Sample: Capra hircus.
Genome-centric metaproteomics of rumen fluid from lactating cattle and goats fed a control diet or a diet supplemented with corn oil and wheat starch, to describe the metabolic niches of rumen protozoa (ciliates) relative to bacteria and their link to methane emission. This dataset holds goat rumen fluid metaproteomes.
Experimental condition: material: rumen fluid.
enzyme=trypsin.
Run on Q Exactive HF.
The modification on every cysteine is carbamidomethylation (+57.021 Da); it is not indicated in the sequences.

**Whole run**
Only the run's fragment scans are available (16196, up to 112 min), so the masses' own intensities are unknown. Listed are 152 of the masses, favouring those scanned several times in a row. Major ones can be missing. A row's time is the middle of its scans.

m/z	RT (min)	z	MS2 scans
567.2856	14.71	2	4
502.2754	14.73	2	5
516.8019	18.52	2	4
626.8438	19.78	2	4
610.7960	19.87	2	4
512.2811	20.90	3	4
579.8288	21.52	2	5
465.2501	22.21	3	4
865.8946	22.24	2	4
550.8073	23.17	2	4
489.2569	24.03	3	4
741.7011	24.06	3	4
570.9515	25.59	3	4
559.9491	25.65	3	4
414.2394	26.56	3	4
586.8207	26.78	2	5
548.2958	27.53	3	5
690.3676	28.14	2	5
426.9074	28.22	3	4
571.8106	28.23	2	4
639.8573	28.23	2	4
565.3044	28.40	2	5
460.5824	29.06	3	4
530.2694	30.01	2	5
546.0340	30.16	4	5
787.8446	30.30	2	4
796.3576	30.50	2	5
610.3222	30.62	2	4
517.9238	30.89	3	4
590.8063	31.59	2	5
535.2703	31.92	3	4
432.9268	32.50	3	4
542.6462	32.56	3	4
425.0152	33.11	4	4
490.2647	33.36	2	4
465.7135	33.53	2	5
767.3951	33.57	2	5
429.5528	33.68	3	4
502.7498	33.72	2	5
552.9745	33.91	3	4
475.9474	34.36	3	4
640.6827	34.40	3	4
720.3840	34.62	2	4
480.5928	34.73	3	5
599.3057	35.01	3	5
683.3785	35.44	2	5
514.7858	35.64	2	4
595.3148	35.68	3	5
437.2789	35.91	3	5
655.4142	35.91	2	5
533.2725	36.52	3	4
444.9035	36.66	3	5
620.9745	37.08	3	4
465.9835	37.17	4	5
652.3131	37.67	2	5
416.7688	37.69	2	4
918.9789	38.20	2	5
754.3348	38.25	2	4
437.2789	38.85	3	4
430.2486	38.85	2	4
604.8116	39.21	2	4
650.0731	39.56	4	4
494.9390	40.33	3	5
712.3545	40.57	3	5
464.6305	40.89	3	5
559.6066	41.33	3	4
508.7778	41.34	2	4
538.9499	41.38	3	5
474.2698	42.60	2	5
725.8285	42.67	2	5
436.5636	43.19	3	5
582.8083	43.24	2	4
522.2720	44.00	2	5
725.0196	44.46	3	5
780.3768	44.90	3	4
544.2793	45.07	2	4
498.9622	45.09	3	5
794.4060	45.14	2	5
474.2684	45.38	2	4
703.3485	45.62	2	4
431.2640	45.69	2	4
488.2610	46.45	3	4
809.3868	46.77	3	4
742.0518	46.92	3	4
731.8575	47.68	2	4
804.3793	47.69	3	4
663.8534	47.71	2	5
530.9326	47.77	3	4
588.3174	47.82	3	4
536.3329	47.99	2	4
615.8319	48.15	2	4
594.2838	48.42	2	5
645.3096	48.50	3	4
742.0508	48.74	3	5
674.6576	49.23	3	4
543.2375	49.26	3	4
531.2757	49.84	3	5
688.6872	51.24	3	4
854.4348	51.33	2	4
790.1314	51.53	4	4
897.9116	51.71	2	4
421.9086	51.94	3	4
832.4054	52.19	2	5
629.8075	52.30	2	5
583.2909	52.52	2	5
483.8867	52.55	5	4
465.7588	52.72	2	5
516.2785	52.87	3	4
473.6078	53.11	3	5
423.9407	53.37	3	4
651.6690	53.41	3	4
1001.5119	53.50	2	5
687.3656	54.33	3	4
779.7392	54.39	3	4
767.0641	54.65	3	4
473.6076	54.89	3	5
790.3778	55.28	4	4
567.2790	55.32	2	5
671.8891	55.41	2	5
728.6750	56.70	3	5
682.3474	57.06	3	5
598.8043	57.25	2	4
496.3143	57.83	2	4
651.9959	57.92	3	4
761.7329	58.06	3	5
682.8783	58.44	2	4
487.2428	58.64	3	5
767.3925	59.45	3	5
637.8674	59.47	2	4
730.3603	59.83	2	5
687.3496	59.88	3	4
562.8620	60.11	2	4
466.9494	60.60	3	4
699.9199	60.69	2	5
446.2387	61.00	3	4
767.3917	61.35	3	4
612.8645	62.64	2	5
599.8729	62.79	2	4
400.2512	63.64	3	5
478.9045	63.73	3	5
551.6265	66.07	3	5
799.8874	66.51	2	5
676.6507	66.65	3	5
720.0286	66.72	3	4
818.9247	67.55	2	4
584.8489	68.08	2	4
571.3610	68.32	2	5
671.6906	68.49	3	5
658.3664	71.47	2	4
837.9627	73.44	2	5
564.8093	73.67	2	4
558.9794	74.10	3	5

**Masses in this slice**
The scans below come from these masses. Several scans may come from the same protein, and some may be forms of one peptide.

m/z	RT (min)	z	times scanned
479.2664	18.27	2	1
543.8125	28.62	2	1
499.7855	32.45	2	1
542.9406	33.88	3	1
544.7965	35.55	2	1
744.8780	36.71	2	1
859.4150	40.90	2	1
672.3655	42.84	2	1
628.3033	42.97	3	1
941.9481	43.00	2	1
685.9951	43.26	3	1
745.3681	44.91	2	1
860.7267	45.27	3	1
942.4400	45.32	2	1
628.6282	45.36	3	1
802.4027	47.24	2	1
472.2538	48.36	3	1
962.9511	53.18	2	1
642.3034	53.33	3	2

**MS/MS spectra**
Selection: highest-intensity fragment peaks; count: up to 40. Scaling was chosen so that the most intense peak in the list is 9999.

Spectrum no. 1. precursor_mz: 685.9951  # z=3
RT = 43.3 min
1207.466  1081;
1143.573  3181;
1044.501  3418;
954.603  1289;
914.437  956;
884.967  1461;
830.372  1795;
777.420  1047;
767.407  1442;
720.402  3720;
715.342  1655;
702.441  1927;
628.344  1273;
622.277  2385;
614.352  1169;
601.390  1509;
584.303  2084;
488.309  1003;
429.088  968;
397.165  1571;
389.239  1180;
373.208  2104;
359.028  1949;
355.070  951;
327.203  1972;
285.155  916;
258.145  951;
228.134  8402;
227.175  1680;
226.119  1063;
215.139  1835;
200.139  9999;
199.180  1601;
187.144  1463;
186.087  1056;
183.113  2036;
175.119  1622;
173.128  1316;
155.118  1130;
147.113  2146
Fragment annotation: 147.11 is y1, 258.15 is y2-H2O, 389.24 is y3, 397.17 is b3, 488.31 is y4, 601.39 is y5, 622.28 is b5, 702.44 is y6, 1207.47 is b10
First choice: VCHPQPEDEDFTIVLEK, probability 99%
Protein: VWFD domain-containing protein (A0A8C2Y1H0)

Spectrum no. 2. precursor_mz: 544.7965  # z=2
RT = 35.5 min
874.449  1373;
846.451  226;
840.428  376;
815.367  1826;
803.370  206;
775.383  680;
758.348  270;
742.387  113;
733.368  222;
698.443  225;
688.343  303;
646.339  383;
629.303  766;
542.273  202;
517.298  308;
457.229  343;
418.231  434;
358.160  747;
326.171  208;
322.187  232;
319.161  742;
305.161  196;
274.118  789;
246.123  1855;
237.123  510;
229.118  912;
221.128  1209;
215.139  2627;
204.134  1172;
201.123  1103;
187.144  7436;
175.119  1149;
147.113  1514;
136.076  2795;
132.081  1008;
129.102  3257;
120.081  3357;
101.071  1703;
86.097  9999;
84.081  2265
Fragment annotation: 84.08 is immonium K-NH3, 86.10 is immonium L/I, 129.10 is y1-H2O, 147.11 is y1, 187.14 is a2, 201.12 is internal-VE-CO, 204.13 is y2, 215.14 is b2, 229.12 is internal-VE, 319.16 is y3, 358.16 is internal-VEE, 418.23 is y4, 457.23 is internal-VEEV, 517.30 is y5, 646.34 is y6, 775.38 is y7, 874.45 is y8
First choice: TIVEEVVDGK, probability 99%
Protein: Keratin 24 (KRT24, A0A452ECV3) (or a close relative)

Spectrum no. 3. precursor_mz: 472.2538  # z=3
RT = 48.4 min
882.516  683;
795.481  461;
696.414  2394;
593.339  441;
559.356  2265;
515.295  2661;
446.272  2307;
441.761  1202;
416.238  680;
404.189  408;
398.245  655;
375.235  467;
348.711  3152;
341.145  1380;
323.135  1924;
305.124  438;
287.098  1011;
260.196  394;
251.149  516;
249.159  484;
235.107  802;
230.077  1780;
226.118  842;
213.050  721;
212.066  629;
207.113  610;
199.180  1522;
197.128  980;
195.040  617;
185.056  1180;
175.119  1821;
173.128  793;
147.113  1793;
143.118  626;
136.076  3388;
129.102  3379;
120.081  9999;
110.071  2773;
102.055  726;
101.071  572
Fragment annotation: 110.07 is immonium H, 120.08 is immonium F, 175.12 is y1, 207.11 is internal-FS-CO, 212.07 is b2-H2O, 213.05 is b2-NH3, 230.08 is b2, 235.11 is internal-FS, 251.15 is internal-HI, 287.10 is b3, 348.71 is y6 2+, 375.24 is y3, 398.25 is y7 2+, 441.76 is y8 2+, 446.27 is y4, 515.30 is y9 2+, 559.36 is y5, 593.34 is y11 2+, 696.41 is y6, 795.48 is y7, 882.52 is y8
First choice: DNGVFSVHIASLR, probability 99%
Protein: Polymeric immunoglobulin receptor (A0A8C2R7W6)

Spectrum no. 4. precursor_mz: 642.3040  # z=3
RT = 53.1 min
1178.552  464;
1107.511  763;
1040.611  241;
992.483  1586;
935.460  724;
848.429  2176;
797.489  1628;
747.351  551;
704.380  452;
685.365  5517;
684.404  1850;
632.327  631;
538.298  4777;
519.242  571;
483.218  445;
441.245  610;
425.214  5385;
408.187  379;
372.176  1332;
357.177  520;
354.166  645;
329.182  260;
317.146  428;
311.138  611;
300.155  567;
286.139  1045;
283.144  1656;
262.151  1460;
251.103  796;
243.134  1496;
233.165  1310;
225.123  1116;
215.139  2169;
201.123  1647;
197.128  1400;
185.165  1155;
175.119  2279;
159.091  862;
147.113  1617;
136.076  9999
Fragment annotation: 136.08 is immonium Y, 175.12 is y1, 251.10 is internal-SY, 262.15 is y2, 283.14 is internal-YF-CO, 286.14 is b3-H2O, 300.16 is internal-LDA, 311.14 is internal-YF, 317.15 is internal-TSQ, 329.18 is internal-SQL, 357.18 is internal-QLD, 408.19 is y3-NH3, 425.21 is y3, 519.24 is b5, 538.30 is y4, 632.33 is b6, 685.37 is y5, 747.35 is b7, 848.43 is y6, 935.46 is y7, 992.48 is y8, 1107.51 is y9, 1178.55 is y10
First choice: TTTSQLDADGSYFLYSR, probability 99%
Protein: Ig-like domain-containing protein (A0A452F074)

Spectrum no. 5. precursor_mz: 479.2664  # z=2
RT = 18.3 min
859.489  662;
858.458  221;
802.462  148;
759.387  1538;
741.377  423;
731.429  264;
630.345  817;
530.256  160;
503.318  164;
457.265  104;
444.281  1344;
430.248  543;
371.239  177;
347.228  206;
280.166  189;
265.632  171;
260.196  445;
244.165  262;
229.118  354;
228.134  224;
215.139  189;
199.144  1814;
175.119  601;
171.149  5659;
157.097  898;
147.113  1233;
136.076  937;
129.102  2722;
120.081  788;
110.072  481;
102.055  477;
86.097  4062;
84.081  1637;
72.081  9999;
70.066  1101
Fragment annotation: 70.07 is immonium P, 72.08 is immonium V, 84.08 is immonium K-NH3, 86.10 is immonium L/I, 102.06 is immonium E, 129.10 is y1-H2O, 147.11 is y1, 171.15 is a2, 199.14 is b2, 229.12 is internal-VE, 260.20 is y2, 347.23 is y3, 444.28 is y4, 630.35 is y6, 741.38 is y7-H2O, 759.39 is y7, 858.46 is y8
First choice: VVEGEPSLK, probability 99%
Protein: Polymeric immunoglobulin receptor (A0A8C2R7W6)

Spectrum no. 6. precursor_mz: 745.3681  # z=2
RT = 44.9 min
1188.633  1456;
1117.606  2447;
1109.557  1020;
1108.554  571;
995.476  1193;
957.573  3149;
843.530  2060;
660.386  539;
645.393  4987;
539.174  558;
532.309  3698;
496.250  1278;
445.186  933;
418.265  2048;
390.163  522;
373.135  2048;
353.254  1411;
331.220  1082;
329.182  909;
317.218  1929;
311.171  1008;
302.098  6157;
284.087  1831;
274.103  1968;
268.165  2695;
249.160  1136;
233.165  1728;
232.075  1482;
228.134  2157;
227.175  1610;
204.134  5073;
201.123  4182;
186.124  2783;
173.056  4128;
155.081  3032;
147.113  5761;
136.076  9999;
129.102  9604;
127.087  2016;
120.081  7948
Fragment annotation: 129.10 is y1-H2O, 147.11 is y1, 173.06 is b2, 186.12 is y2-H2O, 204.13 is y2, 228.13 is internal-IN, 232.08 is internal-AC, 274.10 is a3, 284.09 is b3-H2O, 302.10 is b3, 311.17 is internal-INT-H2O, 317.22 is y3, 329.18 is internal-INT, 373.14 is b4, 418.27 is y4, 445.19 is internal-ACNV, 532.31 is y5, 645.39 is y6, 843.53 is y8, 957.57 is y9, 1117.61 is y10, 1188.63 is y11
First choice: N(deam)GEACNVVINTLGK, probability 98%
Protein: Polymeric immunoglobulin receptor (A0A8C2R7W6)

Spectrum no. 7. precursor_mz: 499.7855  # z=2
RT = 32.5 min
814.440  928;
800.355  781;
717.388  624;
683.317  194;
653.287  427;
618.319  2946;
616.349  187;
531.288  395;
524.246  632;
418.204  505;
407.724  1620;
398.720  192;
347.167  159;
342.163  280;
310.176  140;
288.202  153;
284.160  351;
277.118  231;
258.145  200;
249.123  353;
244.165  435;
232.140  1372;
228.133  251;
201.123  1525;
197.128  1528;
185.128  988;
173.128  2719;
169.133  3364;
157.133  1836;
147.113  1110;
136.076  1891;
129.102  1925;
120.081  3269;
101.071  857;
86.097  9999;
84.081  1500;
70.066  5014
Fragment annotation: 70.07 is immonium P, 86.10 is immonium L/I, 157.13 is a2, 169.13 is internal-PV-CO, 173.13 is internal-SL-CO, 185.13 is b2, 197.13 is internal-PV, 201.12 is internal-SL, 232.14 is y2, 284.16 is internal-PVS, 347.17 is y3, 398.72 is y8-H2O 2+, 407.72 is y8 2+, 418.20 is y4, 531.29 is y5, 618.32 is y6, 717.39 is y7, 814.44 is y8
First choice: ALPVSLADGR, probability 99%
Protein: VWFD domain-containing protein (A0A8C2Y1H0)

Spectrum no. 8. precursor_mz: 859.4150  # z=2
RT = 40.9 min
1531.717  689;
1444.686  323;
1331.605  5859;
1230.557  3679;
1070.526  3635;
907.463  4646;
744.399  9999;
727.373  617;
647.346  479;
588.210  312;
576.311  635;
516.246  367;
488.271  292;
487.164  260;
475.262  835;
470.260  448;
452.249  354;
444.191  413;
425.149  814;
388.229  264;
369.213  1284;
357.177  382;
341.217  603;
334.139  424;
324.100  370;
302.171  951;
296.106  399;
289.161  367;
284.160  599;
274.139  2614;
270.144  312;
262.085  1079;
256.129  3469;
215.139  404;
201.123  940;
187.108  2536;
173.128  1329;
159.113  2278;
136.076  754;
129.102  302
Fragment annotation: 136.08 is immonium Y, 159.11 is a2, 173.13 is internal-SI-CO, 187.11 is b2, 201.12 is internal-SI, 215.14 is internal-IT, 256.13 is b3-H2O, 262.09 is internal-TC, 270.14 is internal-PAT, 274.14 is b3, 284.16 is internal-SIT-H2O, 289.16 is y2, 296.11 is internal-CY-CO, 302.17 is internal-SIT, 324.10 is internal-CY, 357.18 is internal-PATS, 369.21 is b4-H2O, 388.23 is y3, 425.15 is internal-TCY, 470.26 is b5-H2O, 475.26 is y4, 487.16 is internal-CYY, 488.27 is b5, 576.31 is y5, 588.21 is internal-TCYY, 647.35 is y6, 727.37 is y7-NH3, 744.40 is y7, 907.46 is y8, 1070.53 is y9, 1230.56 is y10, 1331.61 is y11, 1444.69 is y12, 1531.72 is y13
First choice: SVSITCYYPATSVNR, probability 99%
Protein: Polymeric immunoglobulin receptor (A0A8C2R7W6)

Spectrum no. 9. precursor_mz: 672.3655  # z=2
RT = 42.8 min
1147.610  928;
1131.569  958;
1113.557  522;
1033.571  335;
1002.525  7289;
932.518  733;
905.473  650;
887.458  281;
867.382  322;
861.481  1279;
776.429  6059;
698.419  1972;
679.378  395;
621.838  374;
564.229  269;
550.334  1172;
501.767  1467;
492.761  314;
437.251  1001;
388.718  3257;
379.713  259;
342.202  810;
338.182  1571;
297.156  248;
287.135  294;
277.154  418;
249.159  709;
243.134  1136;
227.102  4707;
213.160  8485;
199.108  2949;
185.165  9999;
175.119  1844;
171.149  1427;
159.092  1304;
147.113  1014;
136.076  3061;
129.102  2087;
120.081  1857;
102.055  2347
Fragment annotation: 102.06 is immonium E, 136.08 is immonium Y, 175.12 is y1, 185.17 is a2, 199.11 is internal-EP-CO, 213.16 is b2, 227.10 is internal-EP, 243.13 is internal-LE, 338.18 is y2, 342.20 is b3, 379.71 is y6-H2O 2+, 388.72 is y6 2+, 437.25 is y3, 492.76 is y8-H2O 2+, 501.77 is y8 2+, 550.33 is y4, 679.38 is y5, 776.43 is y6, 887.46 is y7-H2O, 905.47 is y7, 1002.53 is y8, 1113.56 is y9-H2O, 1131.57 is y9
First choice: VLEPEPELVYR, probability 99%
Protein: Polymeric immunoglobulin receptor (A0A8C2R7W6)

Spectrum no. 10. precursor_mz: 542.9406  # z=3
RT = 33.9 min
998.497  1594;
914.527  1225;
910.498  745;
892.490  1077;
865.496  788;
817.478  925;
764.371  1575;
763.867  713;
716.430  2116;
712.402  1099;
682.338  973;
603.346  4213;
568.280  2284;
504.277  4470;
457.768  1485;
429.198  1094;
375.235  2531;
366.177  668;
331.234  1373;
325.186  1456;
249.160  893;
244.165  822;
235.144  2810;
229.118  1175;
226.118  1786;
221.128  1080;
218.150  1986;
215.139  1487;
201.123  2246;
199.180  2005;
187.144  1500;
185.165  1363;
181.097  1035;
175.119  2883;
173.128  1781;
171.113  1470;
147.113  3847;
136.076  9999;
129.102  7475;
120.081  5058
Fragment annotation: 129.10 is y1-H2O, 136.08 is immonium Y, 147.11 is y1, 201.12 is y2-NH3, 218.15 is y2, 235.14 is a2, 331.23 is y3, 366.18 is internal-DLH, 568.28 is y10 2+, 682.34 is y12 2+, 763.87 is y13 2+, 764.37 is y13 2+ isotope, 998.50 is y9
First choice: VYDLHGSCSYILAK as its M+1 isotope, probability 99%
Protein: VWFD domain-containing protein (A0A8C2Y1H0)

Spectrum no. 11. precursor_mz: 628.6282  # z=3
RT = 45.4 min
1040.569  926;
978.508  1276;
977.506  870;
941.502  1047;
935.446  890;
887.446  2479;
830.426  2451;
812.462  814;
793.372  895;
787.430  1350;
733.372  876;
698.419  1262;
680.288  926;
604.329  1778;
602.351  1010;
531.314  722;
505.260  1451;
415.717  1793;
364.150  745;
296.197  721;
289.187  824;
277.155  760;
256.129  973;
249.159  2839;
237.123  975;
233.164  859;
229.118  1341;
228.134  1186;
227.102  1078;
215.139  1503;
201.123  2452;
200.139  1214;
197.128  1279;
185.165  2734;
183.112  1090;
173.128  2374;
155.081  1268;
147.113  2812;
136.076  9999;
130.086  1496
Fragment annotation: 130.09 is y1-NH3, 147.11 is y1, 200.14 is y2-H2O, 201.12 is y2-NH3, 256.13 is b3-H2O, 364.15 is internal-TFD, 415.72 is y8 2+, 505.26 is y5, 604.33 is y6, 733.37 is y7, 830.43 is y8, 887.45 is y9
First choice: SSVTFDCSLGPEVADTAK, probability 90%
Protein: Polymeric immunoglobulin receptor (A0A8C2R7W6) (or a close relative)

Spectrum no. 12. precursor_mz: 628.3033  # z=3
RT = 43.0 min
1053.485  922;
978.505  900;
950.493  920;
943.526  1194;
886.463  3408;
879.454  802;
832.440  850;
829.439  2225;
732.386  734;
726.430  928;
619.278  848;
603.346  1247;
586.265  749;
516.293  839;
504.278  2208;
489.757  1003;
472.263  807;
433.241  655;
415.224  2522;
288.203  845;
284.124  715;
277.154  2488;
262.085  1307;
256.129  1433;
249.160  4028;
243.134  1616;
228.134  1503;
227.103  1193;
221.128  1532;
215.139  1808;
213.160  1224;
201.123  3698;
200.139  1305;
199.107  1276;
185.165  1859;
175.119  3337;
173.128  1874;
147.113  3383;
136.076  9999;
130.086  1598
Fragment annotation: 130.09 is y1-NH3, 147.11 is y1, 200.14 is y2-H2O, 201.12 is y2-NH3, 256.13 is b3-H2O, 284.12 is internal-GPE, 415.22 is y8 2+, 433.24 is y4, 504.28 is y5, 603.35 is y6, 619.28 is b6-H2O, 732.39 is y7, 829.44 is y8, 886.46 is y9
First choice: SSVTFDCSLGPEVANTAK, probability 90%
Protein: Polymeric immunoglobulin receptor (A0A8C2R7W6)

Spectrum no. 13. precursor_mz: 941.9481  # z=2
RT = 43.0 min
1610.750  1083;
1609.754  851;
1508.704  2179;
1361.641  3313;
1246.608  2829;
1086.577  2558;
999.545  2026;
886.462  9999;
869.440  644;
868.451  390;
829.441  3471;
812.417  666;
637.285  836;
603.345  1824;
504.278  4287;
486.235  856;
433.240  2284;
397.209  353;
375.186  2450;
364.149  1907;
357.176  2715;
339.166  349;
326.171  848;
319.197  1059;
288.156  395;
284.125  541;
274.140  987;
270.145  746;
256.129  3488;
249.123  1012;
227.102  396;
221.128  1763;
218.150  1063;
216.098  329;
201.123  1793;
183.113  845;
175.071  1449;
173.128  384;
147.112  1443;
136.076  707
Same neutral mass as scan 12, in a different charge state and at about the same time. The peaks in common include that scan's y1, y4, y5, y6, y8 and y9.
Fragment annotation: 147.11 is y1, 175.07 is b2, 201.12 is y2-NH3, 216.10 is internal-NT, 218.15 is y2, 221.13 is internal-TF-CO, 227.10 is internal-PE, 249.12 is internal-TF, 256.13 is b3-H2O, 270.15 is internal-SVT-H2O, 274.14 is b3, 284.13 is internal-GPE, 288.16 is internal-SVT, 319.20 is y3, 326.17 is internal-PEV, 357.18 is b4-H2O, 364.15 is internal-TFD, 375.19 is b4, 397.21 is internal-LGPE, 433.24 is y4, 504.28 is y5, 603.35 is y6, 637.29 is b6, 812.42 is y8-NH3, 829.44 is y8, 868.45 is y9-H2O, 869.44 is y9-NH3, 886.46 is y9, 999.55 is y10, 1086.58 is y11, 1246.61 is y12, 1361.64 is y13, 1508.70 is y14, 1609.75 is y15, 1610.75 is y15 isotope
First choice: SSVTFDCSLGPEVANTAK, probability 99%
Protein: Polymeric immunoglobulin receptor (A0A8C2R7W6)

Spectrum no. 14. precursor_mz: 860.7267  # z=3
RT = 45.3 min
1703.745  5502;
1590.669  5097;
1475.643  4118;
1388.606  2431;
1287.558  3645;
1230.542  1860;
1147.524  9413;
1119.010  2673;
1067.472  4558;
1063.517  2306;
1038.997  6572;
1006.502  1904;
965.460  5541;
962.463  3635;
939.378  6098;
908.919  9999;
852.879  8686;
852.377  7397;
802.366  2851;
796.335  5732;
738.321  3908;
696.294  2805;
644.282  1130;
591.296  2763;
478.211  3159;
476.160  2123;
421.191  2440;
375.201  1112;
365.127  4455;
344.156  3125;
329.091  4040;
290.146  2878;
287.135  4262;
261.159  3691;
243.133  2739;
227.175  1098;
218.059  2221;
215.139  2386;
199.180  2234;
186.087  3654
Fragment annotation: 186.09 is internal-GQ, 199.18 is internal-LI-CO, 218.06 is internal-GC, 227.18 is internal-LI, 261.16 is internal-FL, 287.14 is b3, 290.15 is y2, 344.16 is b4, 365.13 is internal-GCF, 421.19 is internal-CFL, 478.21 is internal-GCFL, 644.28 is y10 2+, 696.29 is y5, 738.32 is y12 2+, 852.38 is y14 2+, 852.88 is y14 2+ isotope, 908.92 is y15 2+, 939.38 is y7, 965.46 is y16 2+, 1039.00 is y17 2+, 1067.47 is y8, 1119.01 is y18 2+, 1147.52 is y19 2+, 1230.54 is y9, 1287.56 is y10, 1388.61 is y11, 1475.64 is y12, 1590.67 is y13, 1703.75 is y14
First choice: TGQGCFLIIDSTGYKNENYEDR, probability 99%
Protein: Polymeric immunoglobulin receptor (A0A8C2R7W6)

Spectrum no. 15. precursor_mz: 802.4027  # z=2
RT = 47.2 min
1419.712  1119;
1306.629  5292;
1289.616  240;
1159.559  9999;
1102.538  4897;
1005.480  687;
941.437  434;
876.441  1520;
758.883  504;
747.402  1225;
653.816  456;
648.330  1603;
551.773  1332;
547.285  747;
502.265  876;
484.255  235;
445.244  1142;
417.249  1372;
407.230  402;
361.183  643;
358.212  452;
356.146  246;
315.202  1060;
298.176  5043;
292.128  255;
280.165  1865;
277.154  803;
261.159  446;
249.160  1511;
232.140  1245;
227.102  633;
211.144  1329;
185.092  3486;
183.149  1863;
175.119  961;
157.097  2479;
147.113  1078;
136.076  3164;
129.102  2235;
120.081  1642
Fragment annotation: 120.08 is immonium F, 157.10 is a2, 175.12 is y1, 183.15 is internal-PI-CO, 185.09 is b2, 211.14 is internal-PI, 227.10 is internal-PE, 232.14 is y2, 261.16 is internal-IF, 280.17 is b3-H2O, 298.18 is b3, 356.15 is internal-PEE, 358.21 is internal-PIF, 361.18 is y3, 417.25 is a4, 445.24 is b4, 484.26 is b5-H2O, 502.27 is b5, 547.29 is y5, 551.77 is y10 2+, 648.33 is y6, 653.82 is y12 2+, 747.40 is y7, 758.88 is y14 2+, 876.44 is y8, 1005.48 is y9, 1102.54 is y10, 1159.56 is y11, 1306.63 is y12, 1419.71 is y13
First choice: SPIFGPEEVTSVEGR, probability 99%
Protein: a variant or close relative of Polymeric immunoglobulin receptor (A0A8C2R7W6)

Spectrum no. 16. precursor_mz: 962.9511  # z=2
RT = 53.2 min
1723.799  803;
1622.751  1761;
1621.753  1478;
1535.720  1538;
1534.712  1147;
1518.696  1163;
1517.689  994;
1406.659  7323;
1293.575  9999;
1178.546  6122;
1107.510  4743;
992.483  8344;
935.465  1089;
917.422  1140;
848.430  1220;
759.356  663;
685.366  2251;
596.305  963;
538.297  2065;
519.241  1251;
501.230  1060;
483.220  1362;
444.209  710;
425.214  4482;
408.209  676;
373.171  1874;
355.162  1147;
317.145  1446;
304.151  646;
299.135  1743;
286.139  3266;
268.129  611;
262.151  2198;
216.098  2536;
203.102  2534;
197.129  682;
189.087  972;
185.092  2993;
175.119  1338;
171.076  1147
The same neutral mass as scan 4, at another charge and at about the same time. Recurring here: that scan's y3, y4, y5, y6, y7, y8, y9 and y10.
Fragment annotation: 171.08 is internal-TS-H2O, 175.12 is y1, 185.09 is b2-H2O, 189.09 is internal-TS, 203.10 is b2, 216.10 is internal-SQ, 262.15 is y2, 286.14 is b3-H2O, 299.14 is internal-TSQ-H2O, 304.15 is b3, 317.15 is internal-TSQ, 373.17 is b4-H2O, 425.21 is y3, 444.21 is internal-SQLD, 501.23 is b5-H2O, 519.24 is b5, 538.30 is y4, 685.37 is y5, 759.36 is y13-NH3 2+, 848.43 is y6, 935.47 is y7, 992.48 is y8, 1107.51 is y9, 1178.55 is y10, 1293.58 is y11, 1406.66 is y12, 1517.69 is y13-NH3, 1518.70 is y13-NH3 isotope, 1534.71 is y13, 1535.72 is y13 isotope, 1621.75 is y14, 1622.75 is y14 isotope
First choice: TTTSQLDADGSYFLYSR, probability 99%
Protein: Ig-like domain-containing protein (A0A452F074)

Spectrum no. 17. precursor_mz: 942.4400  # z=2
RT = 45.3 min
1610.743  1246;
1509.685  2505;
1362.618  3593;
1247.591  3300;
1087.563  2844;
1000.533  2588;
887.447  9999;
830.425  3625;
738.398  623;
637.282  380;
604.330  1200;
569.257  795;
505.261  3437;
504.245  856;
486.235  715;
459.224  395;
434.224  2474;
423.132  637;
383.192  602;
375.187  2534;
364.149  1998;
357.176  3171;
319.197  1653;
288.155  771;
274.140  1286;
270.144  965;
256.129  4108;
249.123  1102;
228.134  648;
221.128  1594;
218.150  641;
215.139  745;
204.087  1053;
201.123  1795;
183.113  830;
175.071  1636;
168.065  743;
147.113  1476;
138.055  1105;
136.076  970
Same neutral mass as scan 11, in a different charge state and at about the same time. The peaks in common include scan 11's y1, y5, y6, y8 and y9.
Fragment annotation: 147.11 is y1, 175.07 is b2, 201.12 is y2-NH3, 218.15 is y2, 221.13 is internal-TF-CO, 249.12 is internal-TF, 256.13 is b3-H2O, 270.14 is internal-SVT-H2O, 274.14 is b3, 288.16 is internal-SVT, 319.20 is y3, 357.18 is b4-H2O, 364.15 is internal-TFD, 375.19 is b4, 383.19 is internal-GPEV, 423.13 is internal-FDC, 434.22 is y4, 504.25 is b5-H2O, 505.26 is y5, 604.33 is y6, 637.28 is b6, 830.43 is y8, 887.45 is y9, 1000.53 is y10, 1087.56 is y11, 1247.59 is y12, 1362.62 is y13, 1509.69 is y14, 1610.74 is y15
First choice: SSVTFDCSLGPEVADTAK, probability 99%
Protein: Polymeric immunoglobulin receptor (A0A8C2R7W6) (or a close relative)

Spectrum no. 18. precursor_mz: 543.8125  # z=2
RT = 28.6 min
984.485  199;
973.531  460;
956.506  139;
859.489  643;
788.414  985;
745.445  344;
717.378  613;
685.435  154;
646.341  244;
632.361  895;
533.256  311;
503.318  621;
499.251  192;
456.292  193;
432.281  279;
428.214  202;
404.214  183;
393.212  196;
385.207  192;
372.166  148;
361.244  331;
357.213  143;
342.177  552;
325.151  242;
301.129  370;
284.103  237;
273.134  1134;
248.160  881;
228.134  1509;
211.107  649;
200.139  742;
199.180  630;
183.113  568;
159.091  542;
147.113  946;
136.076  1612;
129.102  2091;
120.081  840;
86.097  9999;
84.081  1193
Fragment annotation: 84.08 is immonium K-NH3, 86.10 is immonium L/I, 129.10 is y1-H2O, 147.11 is y1, 200.14 is a2, 211.11 is b2-NH3, 228.13 is b2, 248.16 is y2, 325.15 is b3-NH3, 342.18 is b3, 357.21 is internal-AAIT, 361.24 is y3, 385.21 is internal-LEAA, 428.21 is internal-NLEA, 432.28 is y4, 503.32 is y5, 632.36 is y6, 745.45 is y7, 859.49 is y8, 956.51 is y9-NH3, 973.53 is y9
First choice: INNLEAAITK, probability 99%
Protein: Vomeromodulin-like (A0A8C2P210)

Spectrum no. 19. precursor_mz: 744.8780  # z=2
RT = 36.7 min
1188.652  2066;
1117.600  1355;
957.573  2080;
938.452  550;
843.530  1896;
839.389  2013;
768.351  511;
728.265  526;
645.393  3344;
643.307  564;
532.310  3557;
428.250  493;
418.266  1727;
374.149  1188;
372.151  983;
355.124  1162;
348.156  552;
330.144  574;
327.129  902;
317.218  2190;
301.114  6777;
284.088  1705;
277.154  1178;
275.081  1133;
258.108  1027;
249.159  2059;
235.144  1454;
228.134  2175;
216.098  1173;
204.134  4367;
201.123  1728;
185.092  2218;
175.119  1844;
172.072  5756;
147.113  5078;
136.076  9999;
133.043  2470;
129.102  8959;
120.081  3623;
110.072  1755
Against scan 6, this peptide measures about 0.98 Da lighter. The peaks in common include that scan's y2, y3, y4, y5, y6, y8, y9 and y10. Shifted by that mass: scan 6's b2 to 172.07, b3 to 301.11, b4 to 372.15.
Fragment annotation: 129.10 is y1-H2O, 133.04 is immonium C(cam), 147.11 is y1, 172.07 is b2, 204.13 is y2, 216.10 is internal-NT, 228.13 is internal-IN, 258.11 is internal-GEA, 275.08 is internal-CN, 284.09 is b3-NH3, 301.11 is b3, 317.22 is y3, 355.12 is b4-NH3, 372.15 is b4, 374.15 is internal-CNV, 418.27 is y4, 428.25 is internal-VINT, 532.31 is y5, 645.39 is y6, 728.27 is b7-NH3, 843.53 is y8, 957.57 is y9, 1117.60 is y10
First choice: NGEACNVVINTLGK, probability 99%
Protein: Polymeric immunoglobulin receptor (A0A8C2R7W6)

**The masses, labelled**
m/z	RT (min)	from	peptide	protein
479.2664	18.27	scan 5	VVEGEPSLK	Polymeric immunoglobulin receptor (A0A8C2R7W6)
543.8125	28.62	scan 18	INNLEAAITK	Vomeromodulin-like (A0A8C2P210)
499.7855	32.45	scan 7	ALPVSLADGR	VWFD domain-containing protein (A0A8C2Y1H0)
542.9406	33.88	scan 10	VYDLHGSCSYILAK as its M+1 isotope	VWFD domain-containing protein (A0A8C2Y1H0)
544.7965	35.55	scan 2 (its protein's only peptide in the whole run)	TIVEEVVDGK	KRT24 (or a close relative) (rests on one peptide)
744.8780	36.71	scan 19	NGEACNVVINTLGK	Polymeric immunoglobulin receptor (A0A8C2R7W6)
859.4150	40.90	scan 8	SVSITCYYPATSVNR	Polymeric immunoglobulin receptor (A0A8C2R7W6)
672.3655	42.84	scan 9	VLEPEPELVYR	Polymeric immunoglobulin receptor (A0A8C2R7W6)
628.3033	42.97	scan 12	SSVTFDCSLGPEVANTAK	Polymeric immunoglobulin receptor (A0A8C2R7W6)
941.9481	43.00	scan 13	SSVTFDCSLGPEVANTAK	Polymeric immunoglobulin receptor (A0A8C2R7W6)
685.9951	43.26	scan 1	VCHPQPEDEDFTIVLEK	VWFD domain-containing protein (A0A8C2Y1H0)
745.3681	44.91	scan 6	N(deam)GEACNVVINTLGK	Polymeric immunoglobulin receptor (A0A8C2R7W6)
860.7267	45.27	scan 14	TGQGCFLIIDSTGYKNENYEDR	Polymeric immunoglobulin receptor (A0A8C2R7W6)
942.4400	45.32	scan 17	SSVTFDCSLGPEVADTAK	Polymeric immunoglobulin receptor (A0A8C2R7W6) (or a close relative)
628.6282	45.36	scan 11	SSVTFDCSLGPEVADTAK	Polymeric immunoglobulin receptor (A0A8C2R7W6) (or a close relative)
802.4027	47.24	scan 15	SPIFGPEEVTSVEGR	a variant or close relative of Polymeric immunoglobulin receptor (A0A8C2R7W6)
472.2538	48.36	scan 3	DNGVFSVHIASLR	Polymeric immunoglobulin receptor (A0A8C2R7W6)
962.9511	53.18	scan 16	TTTSQLDADGSYFLYSR	Ig-like domain-containing protein (A0A452F074)
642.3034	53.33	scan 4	TTTSQLDADGSYFLYSR	Ig-like domain-containing protein (A0A452F074)

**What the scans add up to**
- Scans 1, 7 and 10: 3 peptides of VWFD domain-containing protein (A0A8C2Y1H0). These scans cover residues 1369-1378 and 2076-2106 of its 2609 residues.
- Scans 3, 5, 6, 8, 9, 11, 12, 13, 14, 15, 17 and 19: 9 peptides of Polymeric immunoglobulin receptor (A0A8C2R7W6) or of its close relatives.